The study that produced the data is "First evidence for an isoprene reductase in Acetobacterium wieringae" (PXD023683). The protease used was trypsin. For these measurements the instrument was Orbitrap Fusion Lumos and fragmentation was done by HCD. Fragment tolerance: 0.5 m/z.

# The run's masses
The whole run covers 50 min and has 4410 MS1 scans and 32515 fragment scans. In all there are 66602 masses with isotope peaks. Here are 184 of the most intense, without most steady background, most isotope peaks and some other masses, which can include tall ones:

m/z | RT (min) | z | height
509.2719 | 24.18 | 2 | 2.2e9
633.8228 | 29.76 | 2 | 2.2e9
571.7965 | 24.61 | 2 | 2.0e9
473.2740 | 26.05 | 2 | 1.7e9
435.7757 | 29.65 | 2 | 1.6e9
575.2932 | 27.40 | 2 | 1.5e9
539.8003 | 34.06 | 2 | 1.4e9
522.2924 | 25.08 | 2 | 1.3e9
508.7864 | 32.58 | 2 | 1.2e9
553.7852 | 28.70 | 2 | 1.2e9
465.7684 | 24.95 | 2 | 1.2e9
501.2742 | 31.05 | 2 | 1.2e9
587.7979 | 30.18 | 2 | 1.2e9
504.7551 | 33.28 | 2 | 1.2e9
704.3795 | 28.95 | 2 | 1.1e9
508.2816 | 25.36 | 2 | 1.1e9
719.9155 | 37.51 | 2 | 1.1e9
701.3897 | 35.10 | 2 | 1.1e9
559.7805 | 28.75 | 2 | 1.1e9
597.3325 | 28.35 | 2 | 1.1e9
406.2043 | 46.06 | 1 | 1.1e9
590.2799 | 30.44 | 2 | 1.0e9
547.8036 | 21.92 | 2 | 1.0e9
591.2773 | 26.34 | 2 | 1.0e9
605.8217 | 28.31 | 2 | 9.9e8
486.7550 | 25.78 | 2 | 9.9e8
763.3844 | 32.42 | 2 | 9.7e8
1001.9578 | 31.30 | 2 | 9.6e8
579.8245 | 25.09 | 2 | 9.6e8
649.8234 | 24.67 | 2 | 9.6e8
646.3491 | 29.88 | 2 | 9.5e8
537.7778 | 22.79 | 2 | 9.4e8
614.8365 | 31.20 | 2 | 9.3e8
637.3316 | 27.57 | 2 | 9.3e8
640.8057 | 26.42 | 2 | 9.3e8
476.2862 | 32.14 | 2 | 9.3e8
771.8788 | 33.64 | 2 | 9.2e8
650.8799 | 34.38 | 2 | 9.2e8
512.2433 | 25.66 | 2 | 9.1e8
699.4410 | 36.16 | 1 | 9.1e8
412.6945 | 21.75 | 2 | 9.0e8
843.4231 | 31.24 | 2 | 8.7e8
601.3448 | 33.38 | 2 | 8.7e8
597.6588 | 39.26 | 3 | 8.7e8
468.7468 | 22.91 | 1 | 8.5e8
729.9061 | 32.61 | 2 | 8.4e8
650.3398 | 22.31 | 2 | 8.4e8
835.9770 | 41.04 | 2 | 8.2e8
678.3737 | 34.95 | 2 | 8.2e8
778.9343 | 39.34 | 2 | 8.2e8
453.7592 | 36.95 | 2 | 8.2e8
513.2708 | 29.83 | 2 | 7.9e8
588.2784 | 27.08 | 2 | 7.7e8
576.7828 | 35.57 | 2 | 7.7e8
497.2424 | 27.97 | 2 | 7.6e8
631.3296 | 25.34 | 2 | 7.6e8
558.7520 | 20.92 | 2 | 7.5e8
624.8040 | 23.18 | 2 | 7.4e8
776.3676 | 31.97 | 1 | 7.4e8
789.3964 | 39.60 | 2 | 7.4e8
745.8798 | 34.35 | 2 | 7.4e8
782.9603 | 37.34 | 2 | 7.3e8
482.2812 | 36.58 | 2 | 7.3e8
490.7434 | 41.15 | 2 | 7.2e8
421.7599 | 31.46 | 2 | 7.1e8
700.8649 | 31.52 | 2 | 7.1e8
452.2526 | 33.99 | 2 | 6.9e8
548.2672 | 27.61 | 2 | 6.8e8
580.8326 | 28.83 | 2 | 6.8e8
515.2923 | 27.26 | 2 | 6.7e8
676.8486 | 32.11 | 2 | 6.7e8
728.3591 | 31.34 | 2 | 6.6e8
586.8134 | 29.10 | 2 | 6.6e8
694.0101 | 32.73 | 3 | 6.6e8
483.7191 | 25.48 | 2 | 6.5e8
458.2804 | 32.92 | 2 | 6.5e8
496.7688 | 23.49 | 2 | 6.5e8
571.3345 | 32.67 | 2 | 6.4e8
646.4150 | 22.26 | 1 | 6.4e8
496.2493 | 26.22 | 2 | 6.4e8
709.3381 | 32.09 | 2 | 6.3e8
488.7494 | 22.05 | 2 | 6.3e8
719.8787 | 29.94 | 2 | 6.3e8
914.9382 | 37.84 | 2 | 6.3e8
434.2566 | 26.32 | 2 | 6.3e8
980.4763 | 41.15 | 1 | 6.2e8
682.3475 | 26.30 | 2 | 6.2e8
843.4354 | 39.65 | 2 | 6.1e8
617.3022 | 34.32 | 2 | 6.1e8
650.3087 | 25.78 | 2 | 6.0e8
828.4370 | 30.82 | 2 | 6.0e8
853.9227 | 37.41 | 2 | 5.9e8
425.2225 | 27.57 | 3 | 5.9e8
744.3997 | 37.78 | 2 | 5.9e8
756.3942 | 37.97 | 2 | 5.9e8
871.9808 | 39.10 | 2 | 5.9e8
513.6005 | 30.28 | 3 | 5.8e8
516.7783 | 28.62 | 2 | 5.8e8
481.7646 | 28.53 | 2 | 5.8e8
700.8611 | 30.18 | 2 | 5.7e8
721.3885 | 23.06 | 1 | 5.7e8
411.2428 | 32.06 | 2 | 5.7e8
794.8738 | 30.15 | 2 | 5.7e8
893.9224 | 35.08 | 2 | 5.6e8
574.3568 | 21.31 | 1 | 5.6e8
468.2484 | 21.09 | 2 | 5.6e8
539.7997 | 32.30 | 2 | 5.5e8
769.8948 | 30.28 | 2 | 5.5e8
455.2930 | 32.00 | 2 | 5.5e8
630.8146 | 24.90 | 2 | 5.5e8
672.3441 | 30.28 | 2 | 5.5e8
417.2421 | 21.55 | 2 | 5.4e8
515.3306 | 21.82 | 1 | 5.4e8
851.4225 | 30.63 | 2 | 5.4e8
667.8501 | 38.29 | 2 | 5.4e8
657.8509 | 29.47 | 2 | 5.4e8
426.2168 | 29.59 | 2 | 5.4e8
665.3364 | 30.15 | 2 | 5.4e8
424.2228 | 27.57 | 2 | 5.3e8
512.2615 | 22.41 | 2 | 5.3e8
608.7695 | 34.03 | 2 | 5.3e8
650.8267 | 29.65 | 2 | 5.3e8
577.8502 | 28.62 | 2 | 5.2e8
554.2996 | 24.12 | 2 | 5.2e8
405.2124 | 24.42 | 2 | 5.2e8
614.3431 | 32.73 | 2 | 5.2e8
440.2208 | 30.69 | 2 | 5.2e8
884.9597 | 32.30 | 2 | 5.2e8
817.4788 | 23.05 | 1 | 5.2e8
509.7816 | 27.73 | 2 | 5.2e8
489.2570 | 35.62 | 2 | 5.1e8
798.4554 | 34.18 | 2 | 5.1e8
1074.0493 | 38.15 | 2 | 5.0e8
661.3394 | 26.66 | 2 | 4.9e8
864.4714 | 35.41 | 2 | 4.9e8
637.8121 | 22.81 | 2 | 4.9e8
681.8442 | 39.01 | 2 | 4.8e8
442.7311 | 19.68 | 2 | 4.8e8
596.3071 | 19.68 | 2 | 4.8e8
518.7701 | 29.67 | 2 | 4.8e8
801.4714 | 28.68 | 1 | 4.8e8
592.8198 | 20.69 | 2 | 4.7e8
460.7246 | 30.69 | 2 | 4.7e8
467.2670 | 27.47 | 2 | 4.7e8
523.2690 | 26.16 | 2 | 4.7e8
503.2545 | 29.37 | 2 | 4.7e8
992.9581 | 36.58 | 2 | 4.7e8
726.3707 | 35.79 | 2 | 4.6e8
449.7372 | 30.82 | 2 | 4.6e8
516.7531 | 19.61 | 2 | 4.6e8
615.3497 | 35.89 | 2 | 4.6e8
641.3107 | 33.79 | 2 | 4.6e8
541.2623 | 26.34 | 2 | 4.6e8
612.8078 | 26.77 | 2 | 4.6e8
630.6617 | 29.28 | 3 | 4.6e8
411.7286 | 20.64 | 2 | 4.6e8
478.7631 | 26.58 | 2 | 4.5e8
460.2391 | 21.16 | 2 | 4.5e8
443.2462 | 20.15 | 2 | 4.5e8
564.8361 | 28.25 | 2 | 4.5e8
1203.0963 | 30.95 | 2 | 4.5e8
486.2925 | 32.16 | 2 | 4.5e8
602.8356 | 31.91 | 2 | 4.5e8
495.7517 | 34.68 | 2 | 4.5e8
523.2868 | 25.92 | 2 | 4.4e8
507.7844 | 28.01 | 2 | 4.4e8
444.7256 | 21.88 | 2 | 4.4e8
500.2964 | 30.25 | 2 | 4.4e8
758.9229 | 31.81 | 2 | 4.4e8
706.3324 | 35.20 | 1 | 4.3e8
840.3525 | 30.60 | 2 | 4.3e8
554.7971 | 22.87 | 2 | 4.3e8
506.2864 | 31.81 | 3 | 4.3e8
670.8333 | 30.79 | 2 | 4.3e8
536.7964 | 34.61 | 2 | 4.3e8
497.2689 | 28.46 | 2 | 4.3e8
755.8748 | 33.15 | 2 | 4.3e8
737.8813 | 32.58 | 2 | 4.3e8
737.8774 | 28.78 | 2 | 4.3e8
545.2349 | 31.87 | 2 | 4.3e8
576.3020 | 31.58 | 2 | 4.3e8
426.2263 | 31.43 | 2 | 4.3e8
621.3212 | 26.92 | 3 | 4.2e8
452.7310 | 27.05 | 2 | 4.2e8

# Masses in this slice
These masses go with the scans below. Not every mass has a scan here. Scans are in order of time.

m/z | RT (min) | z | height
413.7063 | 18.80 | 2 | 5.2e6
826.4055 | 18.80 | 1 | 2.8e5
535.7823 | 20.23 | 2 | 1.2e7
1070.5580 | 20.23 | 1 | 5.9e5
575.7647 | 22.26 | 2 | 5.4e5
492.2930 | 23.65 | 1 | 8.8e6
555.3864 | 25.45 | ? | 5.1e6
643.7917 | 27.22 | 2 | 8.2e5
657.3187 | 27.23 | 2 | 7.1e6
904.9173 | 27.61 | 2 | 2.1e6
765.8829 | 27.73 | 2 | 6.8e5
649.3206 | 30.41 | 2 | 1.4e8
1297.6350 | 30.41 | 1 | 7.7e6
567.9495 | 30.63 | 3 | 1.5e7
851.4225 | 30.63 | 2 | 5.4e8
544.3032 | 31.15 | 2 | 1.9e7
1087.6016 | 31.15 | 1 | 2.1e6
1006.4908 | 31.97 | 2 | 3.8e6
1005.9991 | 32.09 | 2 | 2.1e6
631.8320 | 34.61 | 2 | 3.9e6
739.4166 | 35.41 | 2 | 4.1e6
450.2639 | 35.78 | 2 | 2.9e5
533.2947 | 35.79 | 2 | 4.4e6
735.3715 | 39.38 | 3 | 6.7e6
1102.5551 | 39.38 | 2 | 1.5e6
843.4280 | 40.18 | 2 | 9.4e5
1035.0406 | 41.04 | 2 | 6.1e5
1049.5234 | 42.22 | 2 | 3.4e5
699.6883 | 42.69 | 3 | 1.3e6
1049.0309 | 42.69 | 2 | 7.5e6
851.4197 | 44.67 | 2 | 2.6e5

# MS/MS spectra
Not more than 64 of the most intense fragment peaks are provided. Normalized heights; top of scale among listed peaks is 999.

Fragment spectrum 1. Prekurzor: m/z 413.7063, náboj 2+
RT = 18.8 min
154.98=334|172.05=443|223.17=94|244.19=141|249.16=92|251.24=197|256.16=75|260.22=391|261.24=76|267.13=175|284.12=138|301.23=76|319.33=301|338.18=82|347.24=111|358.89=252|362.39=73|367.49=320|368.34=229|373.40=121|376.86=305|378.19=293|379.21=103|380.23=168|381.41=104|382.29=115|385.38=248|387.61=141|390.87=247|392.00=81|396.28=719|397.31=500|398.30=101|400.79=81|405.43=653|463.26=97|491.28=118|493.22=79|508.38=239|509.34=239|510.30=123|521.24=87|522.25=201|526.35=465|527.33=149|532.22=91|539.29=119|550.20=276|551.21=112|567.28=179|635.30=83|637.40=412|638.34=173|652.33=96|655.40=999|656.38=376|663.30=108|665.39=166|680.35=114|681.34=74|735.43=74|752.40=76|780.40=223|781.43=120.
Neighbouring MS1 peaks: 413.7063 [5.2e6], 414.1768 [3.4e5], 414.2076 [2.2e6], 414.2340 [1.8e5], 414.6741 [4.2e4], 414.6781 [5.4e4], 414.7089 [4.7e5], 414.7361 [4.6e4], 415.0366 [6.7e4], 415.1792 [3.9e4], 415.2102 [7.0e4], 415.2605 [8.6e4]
Best hit: GNEEHIK
Conf.: 0.90
Matched peaks: [(172.05, "b2"), (260.22, "y2"), (284.12, "b3-NH3"), (301.23, "b3"), (380.23, "y3-NH3"), (385.38, "y6²⁺"), (397.31, "y3"), (398.30, "y3 13C"), (509.34, "y4-NH3"), (526.35, "y4"), (527.33, "y4 13C"), (550.20, "b5-NH3"), (551.21, "b5-NH3 13C"), (567.28, "b5"), (655.40, "y5"), (656.38, "y5 13C"), (663.30, "b6-NH3"), (680.35, "b6"), (752.40, "y6-NH3")]

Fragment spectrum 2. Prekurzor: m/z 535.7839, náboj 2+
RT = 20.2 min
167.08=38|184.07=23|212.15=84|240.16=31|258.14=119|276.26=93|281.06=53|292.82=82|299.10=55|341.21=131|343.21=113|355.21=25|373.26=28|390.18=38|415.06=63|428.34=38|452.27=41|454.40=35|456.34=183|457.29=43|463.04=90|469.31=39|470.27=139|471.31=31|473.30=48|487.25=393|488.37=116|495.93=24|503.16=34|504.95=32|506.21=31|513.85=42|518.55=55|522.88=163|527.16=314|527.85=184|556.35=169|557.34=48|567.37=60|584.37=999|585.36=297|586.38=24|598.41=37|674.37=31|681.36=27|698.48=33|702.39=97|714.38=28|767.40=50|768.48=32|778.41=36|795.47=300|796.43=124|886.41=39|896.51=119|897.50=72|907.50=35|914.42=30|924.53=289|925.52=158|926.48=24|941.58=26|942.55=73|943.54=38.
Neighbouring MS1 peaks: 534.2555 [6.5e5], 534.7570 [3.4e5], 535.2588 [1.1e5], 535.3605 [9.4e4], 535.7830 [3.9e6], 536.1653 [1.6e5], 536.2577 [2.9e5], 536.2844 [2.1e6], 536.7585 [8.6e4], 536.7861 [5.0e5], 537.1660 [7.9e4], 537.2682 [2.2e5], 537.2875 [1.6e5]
Best hit: RGEIQPNEK
Conf.: 0.99
Matched peaks: [(258.14, "y2-H2O"), (276.26, "y2"), (292.82, "b5²⁺"), (341.21, "b6²⁺"), (343.21, "b3"), (373.26, "y3-NH3"), (390.18, "y3"), (428.34, "a4"), (456.34, "b4"), (457.29, "b4 13C"), (463.04, "b8²⁺"), (469.31, "y4-H2O"), (470.27, "y4-NH3"), (471.31, "y4-NH3 13C"), (487.25, "y4"), (488.37, "y4 13C"), (527.16, "parent-H2O²⁺"), (556.35, "a5"), (567.37, "b5-NH3"), (584.37, "b5"), (585.36, "b5 13C"), (598.41, "y5-NH3"), (681.36, "b6"), (778.41, "b7-NH3"), (795.47, "b7"), (796.43, "b7 13C"), (896.51, "y8-H2O or a8"), (907.50, "b8-NH3"), (914.42, "y8"), (924.53, "b8"), (925.52, "b8 13C")]

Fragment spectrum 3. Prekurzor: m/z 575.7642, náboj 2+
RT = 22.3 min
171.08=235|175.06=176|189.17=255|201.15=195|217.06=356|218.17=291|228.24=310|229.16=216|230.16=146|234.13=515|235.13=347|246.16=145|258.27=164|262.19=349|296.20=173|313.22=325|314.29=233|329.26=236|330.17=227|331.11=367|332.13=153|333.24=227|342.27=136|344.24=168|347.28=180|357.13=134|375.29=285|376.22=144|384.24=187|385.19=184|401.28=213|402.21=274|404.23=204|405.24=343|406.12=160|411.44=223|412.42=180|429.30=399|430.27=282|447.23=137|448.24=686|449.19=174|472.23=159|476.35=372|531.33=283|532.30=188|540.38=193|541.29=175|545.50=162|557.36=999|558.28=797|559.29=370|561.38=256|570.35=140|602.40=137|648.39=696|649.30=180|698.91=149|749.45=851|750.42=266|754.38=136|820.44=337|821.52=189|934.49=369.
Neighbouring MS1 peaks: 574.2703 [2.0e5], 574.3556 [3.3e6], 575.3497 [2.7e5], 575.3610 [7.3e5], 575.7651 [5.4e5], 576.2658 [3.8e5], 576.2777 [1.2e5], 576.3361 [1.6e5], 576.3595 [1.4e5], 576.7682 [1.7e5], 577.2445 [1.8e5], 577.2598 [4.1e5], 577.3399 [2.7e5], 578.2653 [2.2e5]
Best hit: TDNATSLN[+0.9840]DAK
Conf.: 0.98
Matched peaks: [(189.17, "a2"), (201.15, "y2-NH3"), (217.06, "b2"), (218.17, "y2"), (313.22, "b3-H2O"), (331.11, "b3"), (333.24, "y3"), (375.29, "y7²⁺"), (384.24, "b4-H2O"), (402.21, "b4"), (448.24, "y4"), (449.19, "y4 13C"), (561.38, "y5"), (648.39, "y6"), (649.30, "y6 13C"), (749.45, "y7"), (750.42, "y7 13C"), (820.44, "y8"), (821.52, "y8 13C"), (934.49, "y9")]

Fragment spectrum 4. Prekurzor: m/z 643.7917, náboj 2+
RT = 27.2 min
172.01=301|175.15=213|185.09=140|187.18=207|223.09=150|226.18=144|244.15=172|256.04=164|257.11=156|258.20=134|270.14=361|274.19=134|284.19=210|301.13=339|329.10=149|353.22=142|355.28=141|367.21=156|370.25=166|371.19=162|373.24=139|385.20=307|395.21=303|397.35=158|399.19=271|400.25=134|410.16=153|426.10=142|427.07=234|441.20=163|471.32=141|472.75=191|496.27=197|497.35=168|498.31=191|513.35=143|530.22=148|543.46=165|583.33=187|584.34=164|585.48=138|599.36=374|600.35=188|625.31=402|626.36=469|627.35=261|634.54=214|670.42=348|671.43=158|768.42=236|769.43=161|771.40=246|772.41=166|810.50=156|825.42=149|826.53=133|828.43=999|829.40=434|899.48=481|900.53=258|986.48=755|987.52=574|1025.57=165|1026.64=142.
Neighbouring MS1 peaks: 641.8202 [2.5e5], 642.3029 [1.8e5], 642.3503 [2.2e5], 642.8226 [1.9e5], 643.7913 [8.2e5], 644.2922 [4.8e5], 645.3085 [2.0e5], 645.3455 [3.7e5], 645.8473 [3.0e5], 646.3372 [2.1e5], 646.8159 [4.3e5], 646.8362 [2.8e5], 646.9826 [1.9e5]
Best hit: NGESAGTAGFGYR
Conf.: 0.95
Runners-up: NGEASGTAGFGYR (prob. 0.05)
Another sequence also explains some of the peaks.
Matched peaks, assuming the first: [(172.01, "b2"), (175.15, "y1"), (284.19, "b3-NH3"), (301.13, "b3"), (370.25, "b4-H2O"), (395.21, "y3"), (441.20, "b5-H2O"), (498.31, "b6-H2O"), (599.36, "y5"), (600.35, "y5 13C"), (670.42, "y6"), (671.43, "y6 13C"), (771.40, "y7"), (828.43, "y8"), (829.40, "y8 13C"), (899.48, "y9"), (900.53, "y9 13C"), (986.48, "y10"), (987.52, "y10 13C")]

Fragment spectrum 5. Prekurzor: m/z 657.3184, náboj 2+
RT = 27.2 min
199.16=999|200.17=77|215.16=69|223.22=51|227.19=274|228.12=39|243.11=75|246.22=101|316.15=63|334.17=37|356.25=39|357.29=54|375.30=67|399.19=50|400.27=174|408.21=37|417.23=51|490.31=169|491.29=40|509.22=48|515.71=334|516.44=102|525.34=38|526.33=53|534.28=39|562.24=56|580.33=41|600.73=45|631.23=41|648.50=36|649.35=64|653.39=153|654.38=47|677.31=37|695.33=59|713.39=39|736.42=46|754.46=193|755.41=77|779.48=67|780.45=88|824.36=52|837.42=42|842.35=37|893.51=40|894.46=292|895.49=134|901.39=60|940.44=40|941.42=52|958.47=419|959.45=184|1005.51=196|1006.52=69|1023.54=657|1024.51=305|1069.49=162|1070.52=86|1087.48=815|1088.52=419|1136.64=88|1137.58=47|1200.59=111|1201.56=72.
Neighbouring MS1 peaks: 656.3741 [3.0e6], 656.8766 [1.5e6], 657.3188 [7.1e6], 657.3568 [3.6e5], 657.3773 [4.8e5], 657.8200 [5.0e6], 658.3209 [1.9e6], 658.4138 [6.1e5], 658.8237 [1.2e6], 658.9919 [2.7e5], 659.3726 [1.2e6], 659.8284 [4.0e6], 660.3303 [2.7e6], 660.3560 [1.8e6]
Best hit: IIEGM[+15.9949]TYDEVK
Conf.: 0.99
Matched peaks: [(199.16, "a2"), (227.19, "b2"), (246.22, "y2"), (356.25, "b3"), (357.29, "y3-H2O"), (375.30, "y3"), (490.31, "y4"), (491.29, "y4 13C"), (648.50, "parent-H2O²⁺"), (653.39, "y5"), (654.38, "y5 13C"), (736.42, "y6-H2O"), (754.46, "y6"), (755.41, "y6 13C"), (824.36, "b7"), (901.39, "y7"), (940.44, "y8-H2O"), (941.42, "y8-NH3"), (958.47, "y8"), (959.45, "y8 13C"), (1069.49, "y9-H2O"), (1087.48, "y9"), (1088.52, "y9 13C"), (1200.59, "y10"), (1201.56, "y10 13C")]

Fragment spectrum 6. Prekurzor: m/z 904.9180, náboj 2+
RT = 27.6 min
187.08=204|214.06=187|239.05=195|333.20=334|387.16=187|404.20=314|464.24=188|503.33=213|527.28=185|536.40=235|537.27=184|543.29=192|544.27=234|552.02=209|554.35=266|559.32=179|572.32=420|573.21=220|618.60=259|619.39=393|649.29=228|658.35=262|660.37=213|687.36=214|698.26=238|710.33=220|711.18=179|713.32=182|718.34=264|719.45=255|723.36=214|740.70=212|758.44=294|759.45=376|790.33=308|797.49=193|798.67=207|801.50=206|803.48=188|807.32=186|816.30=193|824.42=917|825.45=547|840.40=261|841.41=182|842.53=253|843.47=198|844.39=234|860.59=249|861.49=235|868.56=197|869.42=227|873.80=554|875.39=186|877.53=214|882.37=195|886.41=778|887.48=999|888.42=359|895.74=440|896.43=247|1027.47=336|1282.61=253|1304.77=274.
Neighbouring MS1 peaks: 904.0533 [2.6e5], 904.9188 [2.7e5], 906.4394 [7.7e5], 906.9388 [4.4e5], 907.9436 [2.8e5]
Best hit: NVYQNYNAAIN[+0.9840]GSSHR
Conf.: 0.80
Matched peaks: [(214.06, "b2"), (543.29, "y5"), (619.39, "b5"), (658.35, "y6"), (798.67, "y14²⁺"), (842.53, "y8"), (868.56, "a7"), (895.74, "parent-H2O²⁺"), (896.43, "b7"), (1027.47, "y10"), (1304.77, "y12")]

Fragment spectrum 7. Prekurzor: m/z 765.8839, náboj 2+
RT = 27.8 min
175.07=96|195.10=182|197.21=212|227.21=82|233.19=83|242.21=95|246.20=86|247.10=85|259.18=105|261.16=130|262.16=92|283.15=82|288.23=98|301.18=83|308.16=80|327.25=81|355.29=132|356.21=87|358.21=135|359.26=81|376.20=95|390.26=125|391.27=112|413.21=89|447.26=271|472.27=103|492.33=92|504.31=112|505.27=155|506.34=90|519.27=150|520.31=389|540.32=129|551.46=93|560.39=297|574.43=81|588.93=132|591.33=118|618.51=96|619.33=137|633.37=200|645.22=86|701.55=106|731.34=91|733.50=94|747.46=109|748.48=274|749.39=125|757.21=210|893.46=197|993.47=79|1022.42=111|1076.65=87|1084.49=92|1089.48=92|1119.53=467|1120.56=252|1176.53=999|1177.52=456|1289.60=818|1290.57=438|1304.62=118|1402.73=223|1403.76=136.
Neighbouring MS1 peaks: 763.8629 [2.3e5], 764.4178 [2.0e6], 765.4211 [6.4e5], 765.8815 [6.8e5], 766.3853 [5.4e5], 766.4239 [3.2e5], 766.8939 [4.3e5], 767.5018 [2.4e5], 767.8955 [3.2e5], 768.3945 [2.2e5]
Best hit: KILGPEEMADNASR
Conf.: 0.98
Matched peaks: [(175.07, "y1"), (242.21, "b2"), (262.16, "y2"), (327.25, "a3"), (355.29, "b3"), (447.26, "y4"), (492.33, "b5-NH3"), (560.39, "y10²⁺"), (588.93, "y11²⁺"), (633.37, "y6"), (757.21, "parent-H2O²⁺"), (893.46, "y8"), (1022.42, "y9"), (1084.49, "b10"), (1119.53, "y10"), (1120.56, "y10 13C"), (1176.53, "y11"), (1177.52, "y11 13C"), (1289.60, "y12"), (1290.57, "y12 13C"), (1402.73, "y13"), (1403.76, "y13 13C")]

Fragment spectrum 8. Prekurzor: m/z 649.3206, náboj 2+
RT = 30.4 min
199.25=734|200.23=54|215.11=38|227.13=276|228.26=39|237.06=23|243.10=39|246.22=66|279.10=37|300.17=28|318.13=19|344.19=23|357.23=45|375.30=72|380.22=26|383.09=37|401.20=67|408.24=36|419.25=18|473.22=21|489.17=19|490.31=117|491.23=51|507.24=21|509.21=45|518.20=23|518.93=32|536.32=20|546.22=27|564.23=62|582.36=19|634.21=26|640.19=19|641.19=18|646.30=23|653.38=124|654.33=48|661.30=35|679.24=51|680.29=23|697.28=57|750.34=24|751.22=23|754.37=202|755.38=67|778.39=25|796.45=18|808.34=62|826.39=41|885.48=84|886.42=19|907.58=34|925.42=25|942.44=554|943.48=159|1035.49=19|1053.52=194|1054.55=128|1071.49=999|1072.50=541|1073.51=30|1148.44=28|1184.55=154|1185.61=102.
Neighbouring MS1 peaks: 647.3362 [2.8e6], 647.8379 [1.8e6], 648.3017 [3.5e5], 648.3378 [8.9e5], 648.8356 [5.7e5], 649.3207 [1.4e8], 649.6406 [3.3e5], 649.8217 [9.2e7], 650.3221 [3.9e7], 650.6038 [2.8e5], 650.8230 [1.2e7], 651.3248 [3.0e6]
Compared with scan 5, the neutral mass is about 16.00 Da lighter. The peaks in common include scan 5's b2, y2, y3, y4, y5 and y6. Moved by the same mass: that scan's b7 to 808.34, y7 to 885.48, y8 to 942.44, y9 to 1071.49, y10 to 1184.55.
Best hit: IIEGMTYDEVK
Conf.: 0.99
Matched peaks: [(199.25, "a2"), (227.13, "b2"), (246.22, "y2"), (357.23, "y3-H2O"), (375.30, "y3"), (473.22, "y4-NH3"), (490.31, "y4"), (491.23, "y4 13C"), (653.38, "y5"), (654.33, "y5 13C"), (754.37, "y6"), (755.38, "y6 13C"), (808.34, "b7"), (885.48, "y7"), (886.42, "y7 13C"), (925.42, "y8-NH3"), (942.44, "y8"), (943.48, "y8 13C"), (1053.52, "y9-H2O"), (1054.55, "y9-H2O 13C"), (1071.49, "y9"), (1072.50, "y9 13C"), (1184.55, "y10"), (1185.61, "y10 13C")]

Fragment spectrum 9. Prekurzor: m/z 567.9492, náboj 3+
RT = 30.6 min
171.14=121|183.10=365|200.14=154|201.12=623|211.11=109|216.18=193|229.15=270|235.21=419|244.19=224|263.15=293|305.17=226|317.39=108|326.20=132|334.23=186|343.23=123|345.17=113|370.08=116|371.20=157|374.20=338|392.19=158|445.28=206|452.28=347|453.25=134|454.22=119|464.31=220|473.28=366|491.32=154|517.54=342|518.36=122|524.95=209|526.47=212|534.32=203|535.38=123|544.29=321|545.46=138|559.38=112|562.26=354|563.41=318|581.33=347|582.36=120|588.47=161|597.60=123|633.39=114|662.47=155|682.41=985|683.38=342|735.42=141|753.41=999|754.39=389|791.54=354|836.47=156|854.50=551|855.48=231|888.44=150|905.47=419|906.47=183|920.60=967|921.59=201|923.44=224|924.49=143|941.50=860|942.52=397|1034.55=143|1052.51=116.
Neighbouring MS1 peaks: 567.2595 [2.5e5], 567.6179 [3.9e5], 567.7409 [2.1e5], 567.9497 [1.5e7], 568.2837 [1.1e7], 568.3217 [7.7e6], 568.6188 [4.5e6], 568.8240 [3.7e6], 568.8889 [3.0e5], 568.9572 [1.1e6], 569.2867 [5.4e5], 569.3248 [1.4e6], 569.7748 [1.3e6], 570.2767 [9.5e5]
Best hit: EVYVAAQSTATEFSAK
Conf.: 0.99
Matched peaks: [(200.14, "y2-H2O"), (201.12, "a2"), (211.11, "b2-H2O"), (229.15, "b2"), (305.17, "y3"), (374.20, "b3-H2O"), (392.19, "b3"), (452.28, "y4"), (453.25, "y4 13C"), (473.28, "b4-H2O"), (491.32, "b4"), (526.47, "y10-H2O²⁺"), (534.32, "a5"), (544.29, "b5-H2O"), (545.46, "b5-H2O 13C"), (581.33, "y5"), (582.36, "y5 13C"), (633.39, "b6"), (682.41, "y6"), (683.38, "y6 13C"), (735.42, "y7-H2O"), (753.41, "y7"), (754.39, "y7 13C"), (836.47, "y8-H2O"), (854.50, "y8"), (855.48, "y8 13C"), (923.44, "y9-H2O"), (924.49, "y9-H2O 13C"), (941.50, "y9"), (942.52, "y9 13C"), (1052.51, "y10-NH3")]

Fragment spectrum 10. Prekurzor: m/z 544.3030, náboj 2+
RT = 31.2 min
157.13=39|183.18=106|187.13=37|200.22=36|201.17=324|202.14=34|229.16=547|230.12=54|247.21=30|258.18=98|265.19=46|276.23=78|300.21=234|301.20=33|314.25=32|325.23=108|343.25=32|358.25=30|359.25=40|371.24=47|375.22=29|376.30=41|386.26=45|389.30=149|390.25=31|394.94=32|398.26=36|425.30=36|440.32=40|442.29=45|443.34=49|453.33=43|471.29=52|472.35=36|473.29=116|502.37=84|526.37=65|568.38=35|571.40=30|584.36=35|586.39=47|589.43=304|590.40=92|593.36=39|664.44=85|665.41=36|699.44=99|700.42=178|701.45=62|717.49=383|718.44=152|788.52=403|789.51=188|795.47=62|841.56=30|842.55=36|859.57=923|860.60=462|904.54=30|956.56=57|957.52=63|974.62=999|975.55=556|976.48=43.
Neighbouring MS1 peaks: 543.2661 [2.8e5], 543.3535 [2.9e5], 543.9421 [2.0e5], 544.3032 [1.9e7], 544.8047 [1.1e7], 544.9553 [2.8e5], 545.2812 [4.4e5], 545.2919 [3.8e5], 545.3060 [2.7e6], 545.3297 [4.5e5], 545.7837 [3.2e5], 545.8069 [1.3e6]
Best hit: IDAAQSLLEK
Conf.: 0.99
Matched peaks: [(201.17, "a2"), (229.16, "b2"), (258.18, "y2-H2O"), (276.23, "y2"), (300.21, "b3"), (343.25, "a4"), (359.25, "y6²⁺"), (371.24, "b4"), (389.30, "y3"), (390.25, "y3 13C"), (394.94, "y7²⁺"), (471.29, "a5"), (502.37, "y4"), (568.38, "b6-H2O"), (571.40, "y5-H2O"), (586.39, "b6"), (589.43, "y5"), (590.40, "y5 13C"), (699.44, "b7"), (700.42, "y6-NH3"), (701.45, "y6-NH3 13C"), (717.49, "y6"), (718.44, "y6 13C"), (788.52, "y7"), (789.51, "y7 13C"), (795.47, "b8-NH3"), (841.56, "y8-H2O"), (842.55, "y8-NH3"), (859.57, "y8"), (860.60, "y8 13C"), (956.56, "y9-H2O"), (957.52, "y9-NH3"), (974.62, "y9"), (975.55, "y9 13C")]

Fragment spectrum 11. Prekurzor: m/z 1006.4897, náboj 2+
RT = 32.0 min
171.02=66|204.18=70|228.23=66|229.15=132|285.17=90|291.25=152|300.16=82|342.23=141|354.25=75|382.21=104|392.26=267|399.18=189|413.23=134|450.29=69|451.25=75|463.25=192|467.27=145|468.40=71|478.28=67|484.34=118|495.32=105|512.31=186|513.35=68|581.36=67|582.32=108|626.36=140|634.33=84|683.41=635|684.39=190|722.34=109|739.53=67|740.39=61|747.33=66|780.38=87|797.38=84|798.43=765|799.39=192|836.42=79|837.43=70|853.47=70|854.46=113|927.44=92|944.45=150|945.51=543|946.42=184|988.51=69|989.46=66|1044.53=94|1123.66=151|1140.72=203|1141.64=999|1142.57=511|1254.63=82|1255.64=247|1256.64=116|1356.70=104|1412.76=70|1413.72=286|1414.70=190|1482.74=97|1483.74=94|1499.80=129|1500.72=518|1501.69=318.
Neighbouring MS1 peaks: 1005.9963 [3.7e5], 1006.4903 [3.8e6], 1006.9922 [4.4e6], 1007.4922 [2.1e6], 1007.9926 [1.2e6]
Best hit: VANNLSGTNPVFN[+0.9840]GYATSGK
Conf.: 0.95
Matched peaks: [(171.02, "b2"), (204.18, "y2"), (285.17, "b3"), (291.25, "y3"), (382.21, "b4-NH3"), (392.26, "y4"), (399.18, "b4"), (463.25, "y5"), (484.34, "a5"), (495.32, "b5-NH3"), (512.31, "b5"), (513.35, "b5 13C"), (581.36, "b6-H2O"), (582.32, "b6-NH3"), (626.36, "y6"), (683.41, "y7"), (684.39, "y7 13C"), (739.53, "b8-H2O"), (780.38, "y8-H2O"), (798.43, "y8"), (799.39, "y8 13C"), (853.47, "b9-H2O"), (854.46, "b9-NH3"), (927.44, "y9-H2O"), (945.51, "y9"), (946.42, "y9 13C"), (1044.53, "y10"), (1123.66, "y11-H2O"), (1141.64, "y11"), (1142.57, "y11 13C"), (1255.64, "y12"), (1256.64, "y12 13C"), (1356.70, "y13"), (1413.72, "y14"), (1414.70, "y14 13C"), (1482.74, "y15-H2O"), (1500.72, "y15"), (1501.69, "y15 13C")]

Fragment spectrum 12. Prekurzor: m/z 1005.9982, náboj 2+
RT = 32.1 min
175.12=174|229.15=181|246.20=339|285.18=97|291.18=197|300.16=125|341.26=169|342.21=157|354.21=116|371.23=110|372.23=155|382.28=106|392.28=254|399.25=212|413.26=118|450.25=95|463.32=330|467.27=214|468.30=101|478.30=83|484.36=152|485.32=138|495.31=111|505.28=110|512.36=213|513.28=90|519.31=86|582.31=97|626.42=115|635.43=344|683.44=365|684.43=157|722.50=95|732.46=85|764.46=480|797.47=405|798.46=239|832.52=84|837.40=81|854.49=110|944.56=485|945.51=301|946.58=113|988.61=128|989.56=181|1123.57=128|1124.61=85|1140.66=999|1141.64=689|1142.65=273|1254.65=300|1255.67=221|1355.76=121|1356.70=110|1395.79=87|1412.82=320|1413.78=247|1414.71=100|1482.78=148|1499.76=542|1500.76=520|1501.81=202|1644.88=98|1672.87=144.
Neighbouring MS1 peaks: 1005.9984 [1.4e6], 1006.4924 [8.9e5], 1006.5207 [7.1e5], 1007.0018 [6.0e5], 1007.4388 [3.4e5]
Compared with scan 11, the neutral mass is about 0.98 Da lighter. Recurring here: that scan's b3, b4, b5, y3, y4, y5, y6 and y7.
Best hit: VANNLSGTNPVFNGYATSGK
Conf.: 0.99
Matched peaks: [(285.18, "b3"), (291.18, "y3"), (371.23, "a4"), (382.28, "b4-NH3"), (392.28, "y4"), (399.25, "b4"), (463.32, "y5"), (484.36, "a5"), (495.31, "b5-NH3"), (512.36, "b5"), (513.28, "b5 13C"), (582.31, "b6-NH3"), (626.42, "y6"), (683.44, "y7"), (684.43, "y7 13C"), (797.47, "y8"), (798.46, "y8 13C"), (854.49, "b9-NH3"), (944.56, "y9"), (945.51, "y9 13C"), (1123.57, "y11-NH3"), (1124.61, "y11-NH3 13C"), (1140.66, "y11"), (1141.64, "y11 13C"), (1254.65, "y12"), (1255.67, "y12 13C"), (1355.76, "y13"), (1356.70, "y13 13C"), (1395.79, "y14-NH3"), (1412.82, "y14"), (1413.78, "y14 13C"), (1482.78, "y15-NH3"), (1499.76, "y15"), (1500.76, "y15 13C")]

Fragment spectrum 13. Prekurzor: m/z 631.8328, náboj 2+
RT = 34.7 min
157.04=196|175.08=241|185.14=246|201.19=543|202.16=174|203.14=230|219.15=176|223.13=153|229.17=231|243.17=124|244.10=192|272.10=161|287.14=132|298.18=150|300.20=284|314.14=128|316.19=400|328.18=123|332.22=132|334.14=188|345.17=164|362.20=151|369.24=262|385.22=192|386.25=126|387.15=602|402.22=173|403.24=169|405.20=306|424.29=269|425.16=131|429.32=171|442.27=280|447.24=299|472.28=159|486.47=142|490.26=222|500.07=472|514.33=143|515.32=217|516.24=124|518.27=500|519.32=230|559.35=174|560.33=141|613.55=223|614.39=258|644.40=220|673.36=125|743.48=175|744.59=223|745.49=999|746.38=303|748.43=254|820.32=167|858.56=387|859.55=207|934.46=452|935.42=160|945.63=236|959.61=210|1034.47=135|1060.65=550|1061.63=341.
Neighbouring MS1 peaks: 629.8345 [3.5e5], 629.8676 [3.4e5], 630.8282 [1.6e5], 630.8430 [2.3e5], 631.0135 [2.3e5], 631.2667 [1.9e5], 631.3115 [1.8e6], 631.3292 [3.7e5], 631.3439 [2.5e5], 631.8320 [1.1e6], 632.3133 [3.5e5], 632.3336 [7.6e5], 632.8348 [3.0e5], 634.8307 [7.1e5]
Best hit: TTDSITEILNR
Conf.: 0.99
Matched peaks: [(175.08, "y1 or a2"), (185.14, "b2-H2O"), (203.14, "b2"), (300.20, "b3-H2O"), (387.15, "b4-H2O"), (402.22, "y3"), (405.20, "b4"), (490.26, "a5"), (515.32, "y4"), (518.27, "b5"), (519.32, "b5 13C"), (644.40, "y5"), (745.49, "y6"), (746.38, "y6 13C"), (748.43, "b7"), (858.56, "y7"), (859.55, "y7 13C"), (945.63, "y8"), (1060.65, "y9"), (1061.63, "y9 13C")]

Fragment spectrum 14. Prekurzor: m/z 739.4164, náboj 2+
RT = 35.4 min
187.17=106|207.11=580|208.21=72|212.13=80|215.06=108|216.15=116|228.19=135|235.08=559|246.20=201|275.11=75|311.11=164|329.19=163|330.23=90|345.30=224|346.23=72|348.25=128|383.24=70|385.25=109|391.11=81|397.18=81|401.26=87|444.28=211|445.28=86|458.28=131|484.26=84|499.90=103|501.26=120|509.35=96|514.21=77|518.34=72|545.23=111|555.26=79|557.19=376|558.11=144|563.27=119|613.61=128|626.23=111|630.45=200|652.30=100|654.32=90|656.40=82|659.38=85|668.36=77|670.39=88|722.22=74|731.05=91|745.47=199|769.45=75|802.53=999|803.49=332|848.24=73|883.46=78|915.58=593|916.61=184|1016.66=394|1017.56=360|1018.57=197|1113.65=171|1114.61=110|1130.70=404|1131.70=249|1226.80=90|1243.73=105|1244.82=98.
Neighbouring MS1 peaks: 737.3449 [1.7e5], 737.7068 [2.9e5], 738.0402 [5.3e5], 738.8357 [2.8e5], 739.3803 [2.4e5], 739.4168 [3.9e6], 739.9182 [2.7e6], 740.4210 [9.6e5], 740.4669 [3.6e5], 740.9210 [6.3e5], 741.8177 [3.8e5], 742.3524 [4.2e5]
Best hit: AYLNTLGDSVVVVK
Conf.: 0.99
Matched peaks: [(207.11, "a2"), (228.19, "y2-H2O"), (235.08, "b2"), (246.20, "y2"), (345.30, "y3"), (348.25, "b3"), (444.28, "b4-H2O or y4"), (458.28, "y9²⁺"), (545.23, "b5-H2O"), (563.27, "b5"), (630.45, "y6"), (659.38, "b6-NH3"), (745.47, "y7"), (802.53, "y8"), (803.49, "y8 13C"), (915.58, "y9"), (916.61, "y9 13C"), (1016.66, "y10"), (1113.65, "y11-NH3"), (1114.61, "y11-NH3 13C"), (1130.70, "y11"), (1131.70, "y11 13C"), (1243.73, "y12"), (1244.82, "y12 13C")]

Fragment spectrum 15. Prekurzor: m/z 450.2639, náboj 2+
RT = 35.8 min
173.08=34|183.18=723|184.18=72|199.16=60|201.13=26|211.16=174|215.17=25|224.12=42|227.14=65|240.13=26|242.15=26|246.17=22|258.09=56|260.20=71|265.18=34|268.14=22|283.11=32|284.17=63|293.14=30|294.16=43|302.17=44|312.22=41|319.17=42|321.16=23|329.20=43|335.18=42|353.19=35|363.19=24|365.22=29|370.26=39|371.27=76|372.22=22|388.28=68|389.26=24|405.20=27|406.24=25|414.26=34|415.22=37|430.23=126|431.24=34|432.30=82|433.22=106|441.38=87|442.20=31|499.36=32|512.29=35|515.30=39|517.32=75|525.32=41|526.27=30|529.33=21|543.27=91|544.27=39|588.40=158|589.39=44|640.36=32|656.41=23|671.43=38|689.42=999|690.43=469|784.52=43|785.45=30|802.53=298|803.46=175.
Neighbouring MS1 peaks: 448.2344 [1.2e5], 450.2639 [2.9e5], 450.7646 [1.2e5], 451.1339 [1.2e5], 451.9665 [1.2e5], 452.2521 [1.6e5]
Best hit: PITAEQLK
Conf.: 0.99
Matched peaks: [(183.18, "a2"), (211.16, "b2"), (260.20, "y2"), (284.17, "a3"), (294.16, "b3-H2O"), (312.22, "b3"), (365.22, "b4-H2O"), (370.26, "y3-H2O"), (371.27, "y3-NH3"), (372.22, "y3-NH3 13C"), (388.28, "y3"), (389.26, "y3 13C"), (441.38, "parent-H2O²⁺"), (499.36, "y4-H2O"), (512.29, "b5"), (517.32, "y4"), (588.40, "y5"), (589.39, "y5 13C"), (640.36, "b6"), (671.43, "y6-H2O"), (689.42, "y6"), (690.43, "y6 13C"), (784.52, "y7-H2O"), (802.53, "y7"), (803.46, "y7 13C")]

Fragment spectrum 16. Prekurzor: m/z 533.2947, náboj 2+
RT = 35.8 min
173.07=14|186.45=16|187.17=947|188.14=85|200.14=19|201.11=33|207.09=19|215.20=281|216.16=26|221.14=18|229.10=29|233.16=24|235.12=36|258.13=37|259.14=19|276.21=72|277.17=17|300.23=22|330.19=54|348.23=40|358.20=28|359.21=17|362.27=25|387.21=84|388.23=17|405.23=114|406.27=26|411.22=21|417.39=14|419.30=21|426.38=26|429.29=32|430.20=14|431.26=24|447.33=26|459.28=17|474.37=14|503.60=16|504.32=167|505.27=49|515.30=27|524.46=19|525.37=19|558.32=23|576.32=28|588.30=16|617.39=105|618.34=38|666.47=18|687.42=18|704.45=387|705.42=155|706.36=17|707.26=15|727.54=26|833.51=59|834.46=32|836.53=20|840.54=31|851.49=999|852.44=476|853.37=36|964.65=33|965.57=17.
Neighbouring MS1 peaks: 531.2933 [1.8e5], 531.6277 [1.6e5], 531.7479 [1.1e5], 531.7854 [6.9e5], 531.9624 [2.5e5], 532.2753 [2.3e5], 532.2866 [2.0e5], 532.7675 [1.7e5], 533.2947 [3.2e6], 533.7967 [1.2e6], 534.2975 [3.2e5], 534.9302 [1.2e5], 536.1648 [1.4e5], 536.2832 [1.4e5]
Best hit: TLFSIVEEK
Conf.: 0.99
Matched peaks: [(187.17, "a2"), (215.20, "b2"), (258.13, "y2-H2O"), (276.21, "y2"), (362.27, "b3"), (387.21, "y3-H2O"), (405.23, "y3"), (406.27, "y3 13C"), (426.38, "y7²⁺"), (431.26, "b4-H2O"), (504.32, "y4"), (505.27, "y4 13C"), (617.39, "y5"), (618.34, "y5 13C"), (704.45, "y6"), (705.42, "y6 13C"), (833.51, "y7-H2O"), (851.49, "y7"), (852.44, "y7 13C"), (964.65, "y8"), (965.57, "y8 13C")]

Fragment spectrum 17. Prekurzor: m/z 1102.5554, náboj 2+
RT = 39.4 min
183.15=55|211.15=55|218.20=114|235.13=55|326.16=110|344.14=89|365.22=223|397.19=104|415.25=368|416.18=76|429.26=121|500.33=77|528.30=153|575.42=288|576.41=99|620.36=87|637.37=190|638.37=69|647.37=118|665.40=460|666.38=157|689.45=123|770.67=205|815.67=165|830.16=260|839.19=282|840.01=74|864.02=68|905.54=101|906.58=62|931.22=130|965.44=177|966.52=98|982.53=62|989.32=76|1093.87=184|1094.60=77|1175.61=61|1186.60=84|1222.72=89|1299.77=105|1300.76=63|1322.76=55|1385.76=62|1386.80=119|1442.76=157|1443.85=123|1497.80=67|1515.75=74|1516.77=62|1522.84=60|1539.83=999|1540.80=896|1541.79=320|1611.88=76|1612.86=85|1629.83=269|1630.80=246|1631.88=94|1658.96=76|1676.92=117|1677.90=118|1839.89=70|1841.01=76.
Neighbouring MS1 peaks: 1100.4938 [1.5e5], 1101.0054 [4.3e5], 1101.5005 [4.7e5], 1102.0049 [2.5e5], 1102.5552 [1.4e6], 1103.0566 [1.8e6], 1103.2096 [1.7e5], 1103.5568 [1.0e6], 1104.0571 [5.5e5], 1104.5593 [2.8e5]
Best hit: EVDAIHPGYGFLSENPLFAK
Conf.: 0.99
Matched peaks: [(211.15, "b2-H2O"), (218.20, "y2"), (326.16, "b3-H2O"), (344.14, "b3"), (365.22, "y3"), (397.19, "b4-H2O"), (415.25, "b4"), (416.18, "b4 13C"), (500.33, "a5"), (528.30, "b5"), (575.42, "y5"), (576.41, "y5 13C"), (637.37, "a6"), (647.37, "b6-H2O"), (665.40, "b6"), (666.38, "b6 13C"), (689.45, "y6"), (770.67, "y14²⁺"), (815.67, "b15²⁺"), (830.16, "y15-H2O²⁺"), (839.19, "y15²⁺"), (864.02, "b16²⁺"), (905.54, "y8"), (906.58, "y8 13C"), (931.22, "y17²⁺"), (965.44, "b9-NH3"), (966.52, "b9-NH3 13C"), (982.53, "b9"), (1093.87, "parent-H2O²⁺"), (1186.60, "b11"), (1222.72, "y11"), (1299.77, "b12"), (1300.76, "b12 13C"), (1385.76, "y12"), (1386.80, "b13"), (1442.76, "y13"), (1443.85, "y13 13C"), (1497.80, "b14-H2O"), (1515.75, "b14"), (1516.77, "b14 13C"), (1522.84, "y14-NH3"), (1539.83, "y14"), (1540.80, "y14 13C"), (1611.88, "b15-H2O"), (1612.86, "b15-NH3"), (1629.83, "b15"), (1630.80, "b15 13C"), (1658.96, "y15-H2O"), (1676.92, "y15"), (1677.90, "y15 13C"), (1839.89, "b17"), (1841.01, "b17 13C")]

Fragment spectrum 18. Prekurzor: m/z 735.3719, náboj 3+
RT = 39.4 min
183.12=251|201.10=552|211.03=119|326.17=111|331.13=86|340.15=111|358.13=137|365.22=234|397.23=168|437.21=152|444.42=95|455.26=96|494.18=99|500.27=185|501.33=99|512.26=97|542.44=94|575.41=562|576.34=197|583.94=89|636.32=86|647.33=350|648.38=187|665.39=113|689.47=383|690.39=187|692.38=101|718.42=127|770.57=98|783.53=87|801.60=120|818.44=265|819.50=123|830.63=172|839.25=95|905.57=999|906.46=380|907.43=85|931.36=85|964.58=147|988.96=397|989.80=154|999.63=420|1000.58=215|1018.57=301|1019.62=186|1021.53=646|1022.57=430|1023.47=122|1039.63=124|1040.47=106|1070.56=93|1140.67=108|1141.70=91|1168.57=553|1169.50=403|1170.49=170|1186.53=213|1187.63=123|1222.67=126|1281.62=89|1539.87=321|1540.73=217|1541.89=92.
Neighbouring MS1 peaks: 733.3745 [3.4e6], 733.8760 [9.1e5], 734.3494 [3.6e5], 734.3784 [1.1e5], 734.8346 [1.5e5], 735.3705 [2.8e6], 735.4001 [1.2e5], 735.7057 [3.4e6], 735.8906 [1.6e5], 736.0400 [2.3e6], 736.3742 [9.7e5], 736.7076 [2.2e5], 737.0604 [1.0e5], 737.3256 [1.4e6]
The same neutral mass as scan 17, in a different charge state and at about the same time. Shared peaks include that scan's y5, y6, y8, y11, y14, y14²⁺, y15²⁺ and y17²⁺.
Best hit: EVDAIHPGYGFLSENPLFAK
Conf.: 0.99
Matched peaks: [(183.12, "y3²⁺"), (201.10, "a2"), (326.17, "b3-H2O"), (365.22, "y3"), (397.23, "b4-H2O"), (500.27, "a5"), (575.41, "y5"), (576.34, "y5 13C"), (647.33, "b6-H2O"), (648.38, "b6-H2O 13C"), (665.39, "b6"), (689.47, "y6"), (690.39, "y6 13C"), (770.57, "y14²⁺"), (818.44, "y7"), (839.25, "y15²⁺"), (905.57, "y8"), (906.46, "y8 13C"), (931.36, "y17²⁺"), (964.58, "b9-H2O"), (988.96, "y18²⁺"), (1018.57, "y9"), (1019.62, "y9 13C"), (1039.63, "b10"), (1168.57, "b11-H2O"), (1169.50, "b11-H2O 13C"), (1186.53, "b11"), (1187.63, "b11 13C"), (1222.67, "y11"), (1281.62, "b12-H2O"), (1539.87, "y14"), (1540.73, "y14 13C")]

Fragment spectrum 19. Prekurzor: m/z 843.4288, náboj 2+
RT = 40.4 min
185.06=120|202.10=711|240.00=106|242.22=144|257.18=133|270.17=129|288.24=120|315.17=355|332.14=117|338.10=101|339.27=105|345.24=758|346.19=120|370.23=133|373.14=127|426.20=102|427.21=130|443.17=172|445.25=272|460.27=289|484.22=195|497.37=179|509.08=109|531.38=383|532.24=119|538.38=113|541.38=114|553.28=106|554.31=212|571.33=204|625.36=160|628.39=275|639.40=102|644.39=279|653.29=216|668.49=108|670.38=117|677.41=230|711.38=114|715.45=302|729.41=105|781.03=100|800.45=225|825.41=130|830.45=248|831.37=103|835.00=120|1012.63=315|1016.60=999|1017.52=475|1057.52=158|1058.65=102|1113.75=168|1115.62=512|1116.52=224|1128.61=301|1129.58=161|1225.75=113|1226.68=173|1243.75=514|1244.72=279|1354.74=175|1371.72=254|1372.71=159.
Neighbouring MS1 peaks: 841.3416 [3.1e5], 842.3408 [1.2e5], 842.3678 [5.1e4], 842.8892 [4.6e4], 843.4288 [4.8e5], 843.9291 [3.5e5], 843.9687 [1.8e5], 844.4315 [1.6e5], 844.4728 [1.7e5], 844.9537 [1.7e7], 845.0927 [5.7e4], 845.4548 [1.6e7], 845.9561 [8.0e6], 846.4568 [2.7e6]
Best hit: SNIQQVWDAIADPTK
Conf.: 0.99
Matched peaks: [(185.06, "b2-NH3"), (202.10, "b2"), (315.17, "b3"), (345.24, "y3"), (426.20, "b4-NH3"), (443.17, "b4"), (460.27, "y4"), (509.08, "y9²⁺"), (531.38, "y5"), (532.24, "y5 13C"), (553.28, "b5-H2O"), (554.31, "b5-NH3"), (571.33, "b5"), (644.39, "y6"), (653.29, "b6-NH3"), (670.38, "b6"), (715.45, "y7"), (830.45, "y8"), (831.37, "y8 13C"), (1016.60, "y9"), (1017.52, "y9 13C"), (1115.62, "y10"), (1116.52, "y10 13C"), (1226.68, "b11"), (1243.75, "y11"), (1244.72, "y11 13C"), (1354.74, "y12-NH3"), (1371.72, "y12"), (1372.71, "y12 13C")]

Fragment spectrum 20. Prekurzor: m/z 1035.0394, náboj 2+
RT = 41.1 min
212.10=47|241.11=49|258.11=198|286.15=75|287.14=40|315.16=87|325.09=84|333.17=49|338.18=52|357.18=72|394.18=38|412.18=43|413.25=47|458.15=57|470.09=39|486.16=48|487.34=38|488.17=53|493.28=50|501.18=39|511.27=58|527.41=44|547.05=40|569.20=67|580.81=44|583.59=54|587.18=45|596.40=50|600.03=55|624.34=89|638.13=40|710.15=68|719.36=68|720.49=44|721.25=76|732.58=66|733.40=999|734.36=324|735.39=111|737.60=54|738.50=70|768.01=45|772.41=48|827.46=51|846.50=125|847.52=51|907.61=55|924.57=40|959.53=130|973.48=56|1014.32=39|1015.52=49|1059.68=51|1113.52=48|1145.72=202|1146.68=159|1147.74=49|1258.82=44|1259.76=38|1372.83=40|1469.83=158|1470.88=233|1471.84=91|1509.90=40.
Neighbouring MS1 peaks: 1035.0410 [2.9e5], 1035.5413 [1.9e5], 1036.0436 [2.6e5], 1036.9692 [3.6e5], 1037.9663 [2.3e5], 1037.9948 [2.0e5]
Best hit: WVAENPNISVLIPGMDSVK
Conf.: 0.98
Matched peaks: [(258.11, "a2"), (286.15, "b2"), (315.16, "y3-H2O"), (333.17, "y3"), (357.18, "b3"), (486.16, "b4"), (733.40, "y7"), (734.36, "y7 13C"), (846.50, "y8"), (847.52, "y8 13C"), (924.57, "b8"), (959.53, "y9"), (1145.72, "y11"), (1146.68, "y11 13C"), (1258.82, "y12"), (1259.76, "y12 13C"), (1372.83, "y13"), (1469.83, "y14")]

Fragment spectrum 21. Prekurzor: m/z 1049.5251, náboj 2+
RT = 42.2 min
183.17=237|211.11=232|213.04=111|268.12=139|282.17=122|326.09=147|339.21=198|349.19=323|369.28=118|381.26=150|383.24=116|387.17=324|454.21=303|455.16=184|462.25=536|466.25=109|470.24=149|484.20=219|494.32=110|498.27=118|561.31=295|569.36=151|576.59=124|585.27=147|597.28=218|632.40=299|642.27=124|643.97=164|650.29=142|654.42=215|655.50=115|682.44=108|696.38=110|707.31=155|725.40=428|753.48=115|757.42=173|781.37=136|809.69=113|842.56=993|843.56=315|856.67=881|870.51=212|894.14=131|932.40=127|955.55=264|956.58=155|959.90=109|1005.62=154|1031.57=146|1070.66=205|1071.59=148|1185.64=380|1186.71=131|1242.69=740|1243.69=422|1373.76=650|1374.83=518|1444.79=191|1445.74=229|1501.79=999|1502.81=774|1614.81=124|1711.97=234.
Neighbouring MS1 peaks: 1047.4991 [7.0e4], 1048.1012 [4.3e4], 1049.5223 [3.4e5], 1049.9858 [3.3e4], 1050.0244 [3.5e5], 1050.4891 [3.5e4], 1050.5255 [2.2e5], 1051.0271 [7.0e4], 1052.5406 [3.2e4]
Best hit: DGVDPIGAMGN[+0.9840]DIPLAVLSDK
Conf.: 0.95
Matched peaks: [(349.19, "y3"), (369.28, "b4-H2O"), (387.17, "b4"), (462.25, "y4"), (466.25, "b5-H2O"), (484.20, "b5"), (561.31, "y5"), (569.36, "a6"), (597.28, "b6"), (632.40, "y6"), (654.42, "b7"), (655.50, "b7 13C"), (707.31, "b8-H2O"), (725.40, "b8"), (842.56, "y8"), (843.56, "y8 13C"), (856.67, "y17²⁺"), (955.55, "y9"), (956.58, "y9 13C"), (1070.66, "y10"), (1071.59, "y10 13C"), (1185.64, "y11"), (1186.71, "y11 13C"), (1242.69, "y12"), (1243.69, "y12 13C"), (1373.76, "y13"), (1374.83, "y13 13C"), (1444.79, "y14"), (1501.79, "y15"), (1502.81, "y15 13C"), (1614.81, "y16"), (1711.97, "y17")]

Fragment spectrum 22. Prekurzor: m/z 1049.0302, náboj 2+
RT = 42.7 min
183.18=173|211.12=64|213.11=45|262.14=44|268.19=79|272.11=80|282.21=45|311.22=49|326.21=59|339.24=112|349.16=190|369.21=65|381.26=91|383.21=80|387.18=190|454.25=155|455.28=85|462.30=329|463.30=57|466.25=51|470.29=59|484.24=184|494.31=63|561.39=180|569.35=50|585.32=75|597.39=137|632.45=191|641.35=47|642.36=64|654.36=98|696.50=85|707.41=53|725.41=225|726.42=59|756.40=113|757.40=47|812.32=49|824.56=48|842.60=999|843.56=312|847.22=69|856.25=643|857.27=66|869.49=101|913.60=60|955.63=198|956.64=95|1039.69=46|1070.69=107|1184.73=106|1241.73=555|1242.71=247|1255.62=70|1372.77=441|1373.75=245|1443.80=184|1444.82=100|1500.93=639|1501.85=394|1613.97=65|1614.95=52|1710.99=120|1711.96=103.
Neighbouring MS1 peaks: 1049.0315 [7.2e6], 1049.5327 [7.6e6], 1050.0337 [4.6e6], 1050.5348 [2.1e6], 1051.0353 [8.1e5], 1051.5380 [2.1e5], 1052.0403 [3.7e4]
Relative to scan 21, this peptide measures about 0.99 Da lighter. The peaks in common include that scan's y3, y4, y5, y6, y8, y9, y10 and y17²⁺.
Best hit: DGVDPIGAMGNDIPLAVLSDK
Conf.: 0.99
Matched peaks: [(262.14, "y2"), (272.11, "b3"), (349.16, "y3"), (369.21, "b4-H2O"), (387.18, "b4"), (462.30, "y4"), (463.30, "y4 13C"), (466.25, "b5-H2O"), (484.24, "b5"), (561.39, "y5"), (569.35, "a6"), (597.39, "b6"), (632.45, "y6"), (654.36, "b7"), (707.41, "b8-H2O"), (725.41, "b8"), (726.42, "b8 13C"), (824.56, "y8-H2O"), (842.60, "y8"), (843.56, "y8 13C"), (856.25, "y17²⁺"), (955.63, "y9"), (956.64, "y9 13C"), (1070.69, "y10"), (1184.73, "y11"), (1241.73, "y12"), (1242.71, "y12 13C"), (1255.62, "b13"), (1372.77, "y13"), (1373.75, "y13 13C"), (1443.80, "y14"), (1444.82, "y14 13C"), (1500.93, "y15"), (1501.85, "y15 13C"), (1613.97, "y16"), (1614.95, "y16 13C"), (1710.99, "y17"), (1711.96, "y17 13C")]

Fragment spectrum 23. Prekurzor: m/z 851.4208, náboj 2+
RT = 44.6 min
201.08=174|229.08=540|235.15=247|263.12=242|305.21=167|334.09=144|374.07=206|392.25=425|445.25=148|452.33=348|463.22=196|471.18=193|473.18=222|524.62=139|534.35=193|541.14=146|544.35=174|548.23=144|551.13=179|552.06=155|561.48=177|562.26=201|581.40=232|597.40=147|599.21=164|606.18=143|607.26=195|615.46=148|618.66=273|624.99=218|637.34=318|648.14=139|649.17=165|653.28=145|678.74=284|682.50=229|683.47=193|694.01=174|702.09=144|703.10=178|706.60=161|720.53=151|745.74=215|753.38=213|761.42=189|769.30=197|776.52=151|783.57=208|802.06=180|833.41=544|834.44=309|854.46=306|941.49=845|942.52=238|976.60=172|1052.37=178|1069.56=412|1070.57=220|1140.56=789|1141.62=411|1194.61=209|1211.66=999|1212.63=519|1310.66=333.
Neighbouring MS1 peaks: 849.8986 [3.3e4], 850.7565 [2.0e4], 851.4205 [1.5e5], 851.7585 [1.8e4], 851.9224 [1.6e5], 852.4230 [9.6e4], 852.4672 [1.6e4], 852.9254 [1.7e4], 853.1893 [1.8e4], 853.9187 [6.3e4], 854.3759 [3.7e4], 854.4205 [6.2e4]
The same neutral mass as scan 9, at another charge, but 14 min later. Shared peaks include that scan's b3, y3, y4, y5, y6, y7, y8 and y9.
Best hit: EVYVAAQSTATEFSAK
Conf.: 0.99
Matched peaks: [(201.08, "a2 or y2-NH3"), (229.08, "b2"), (305.21, "y3"), (392.25, "b3"), (452.33, "y4"), (463.22, "a4"), (471.18, "y9²⁺"), (534.35, "a5"), (544.35, "b5-H2O"), (562.26, "b5"), (581.40, "y5"), (682.50, "y6"), (753.38, "y7"), (761.42, "b7"), (854.46, "y8"), (941.49, "y9"), (942.52, "y9 13C"), (1069.56, "y10"), (1070.57, "y10 13C"), (1140.56, "y11"), (1141.62, "y11 13C"), (1194.61, "y12-NH3"), (1211.66, "y12"), (1212.63, "y12 13C"), (1310.66, "y13")]

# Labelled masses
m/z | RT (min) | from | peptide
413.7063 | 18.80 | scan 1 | GNEEHIK
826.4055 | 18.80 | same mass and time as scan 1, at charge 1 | GNEEHIK
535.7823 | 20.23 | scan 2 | RGEIQPNEK
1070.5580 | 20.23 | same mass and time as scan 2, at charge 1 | RGEIQPNEK
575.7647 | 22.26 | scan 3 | TDNATSLN[+0.9840]DAK
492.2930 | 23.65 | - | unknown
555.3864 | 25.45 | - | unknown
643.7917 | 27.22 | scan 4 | NGESAGTAGFGYR
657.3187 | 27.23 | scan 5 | IIEGM[+15.9949]TYDEVK
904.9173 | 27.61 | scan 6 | NVYQNYNAAIN[+0.9840]GSSHR (uncertain)
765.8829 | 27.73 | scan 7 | KILGPEEMADNASR
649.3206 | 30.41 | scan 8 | IIEGMTYDEVK
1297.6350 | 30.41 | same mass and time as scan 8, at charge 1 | IIEGMTYDEVK
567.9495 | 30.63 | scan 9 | EVYVAAQSTATEFSAK
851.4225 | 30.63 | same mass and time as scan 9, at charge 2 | EVYVAAQSTATEFSAK
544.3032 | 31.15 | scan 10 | IDAAQSLLEK
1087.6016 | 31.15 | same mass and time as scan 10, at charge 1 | IDAAQSLLEK
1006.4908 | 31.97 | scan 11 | VANNLSGTNPVFN[+0.9840]GYATSGK
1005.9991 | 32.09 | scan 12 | VANNLSGTNPVFNGYATSGK
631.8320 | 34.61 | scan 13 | TTDSITEILNR
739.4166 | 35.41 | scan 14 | AYLNTLGDSVVVVK
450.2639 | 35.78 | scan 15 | PITAEQLK
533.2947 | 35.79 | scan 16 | TLFSIVEEK
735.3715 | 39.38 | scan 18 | EVDAIHPGYGFLSENPLFAK
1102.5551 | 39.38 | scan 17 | EVDAIHPGYGFLSENPLFAK
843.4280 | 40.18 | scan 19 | SNIQQVWDAIADPTK
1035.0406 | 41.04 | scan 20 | WVAENPNISVLIPGMDSVK
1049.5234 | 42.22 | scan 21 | DGVDPIGAMGN[+0.9840]DIPLAVLSDK
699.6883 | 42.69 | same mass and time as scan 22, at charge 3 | DGVDPIGAMGNDIPLAVLSDK
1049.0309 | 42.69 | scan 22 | DGVDPIGAMGNDIPLAVLSDK
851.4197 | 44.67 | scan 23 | EVYVAAQSTATEFSAK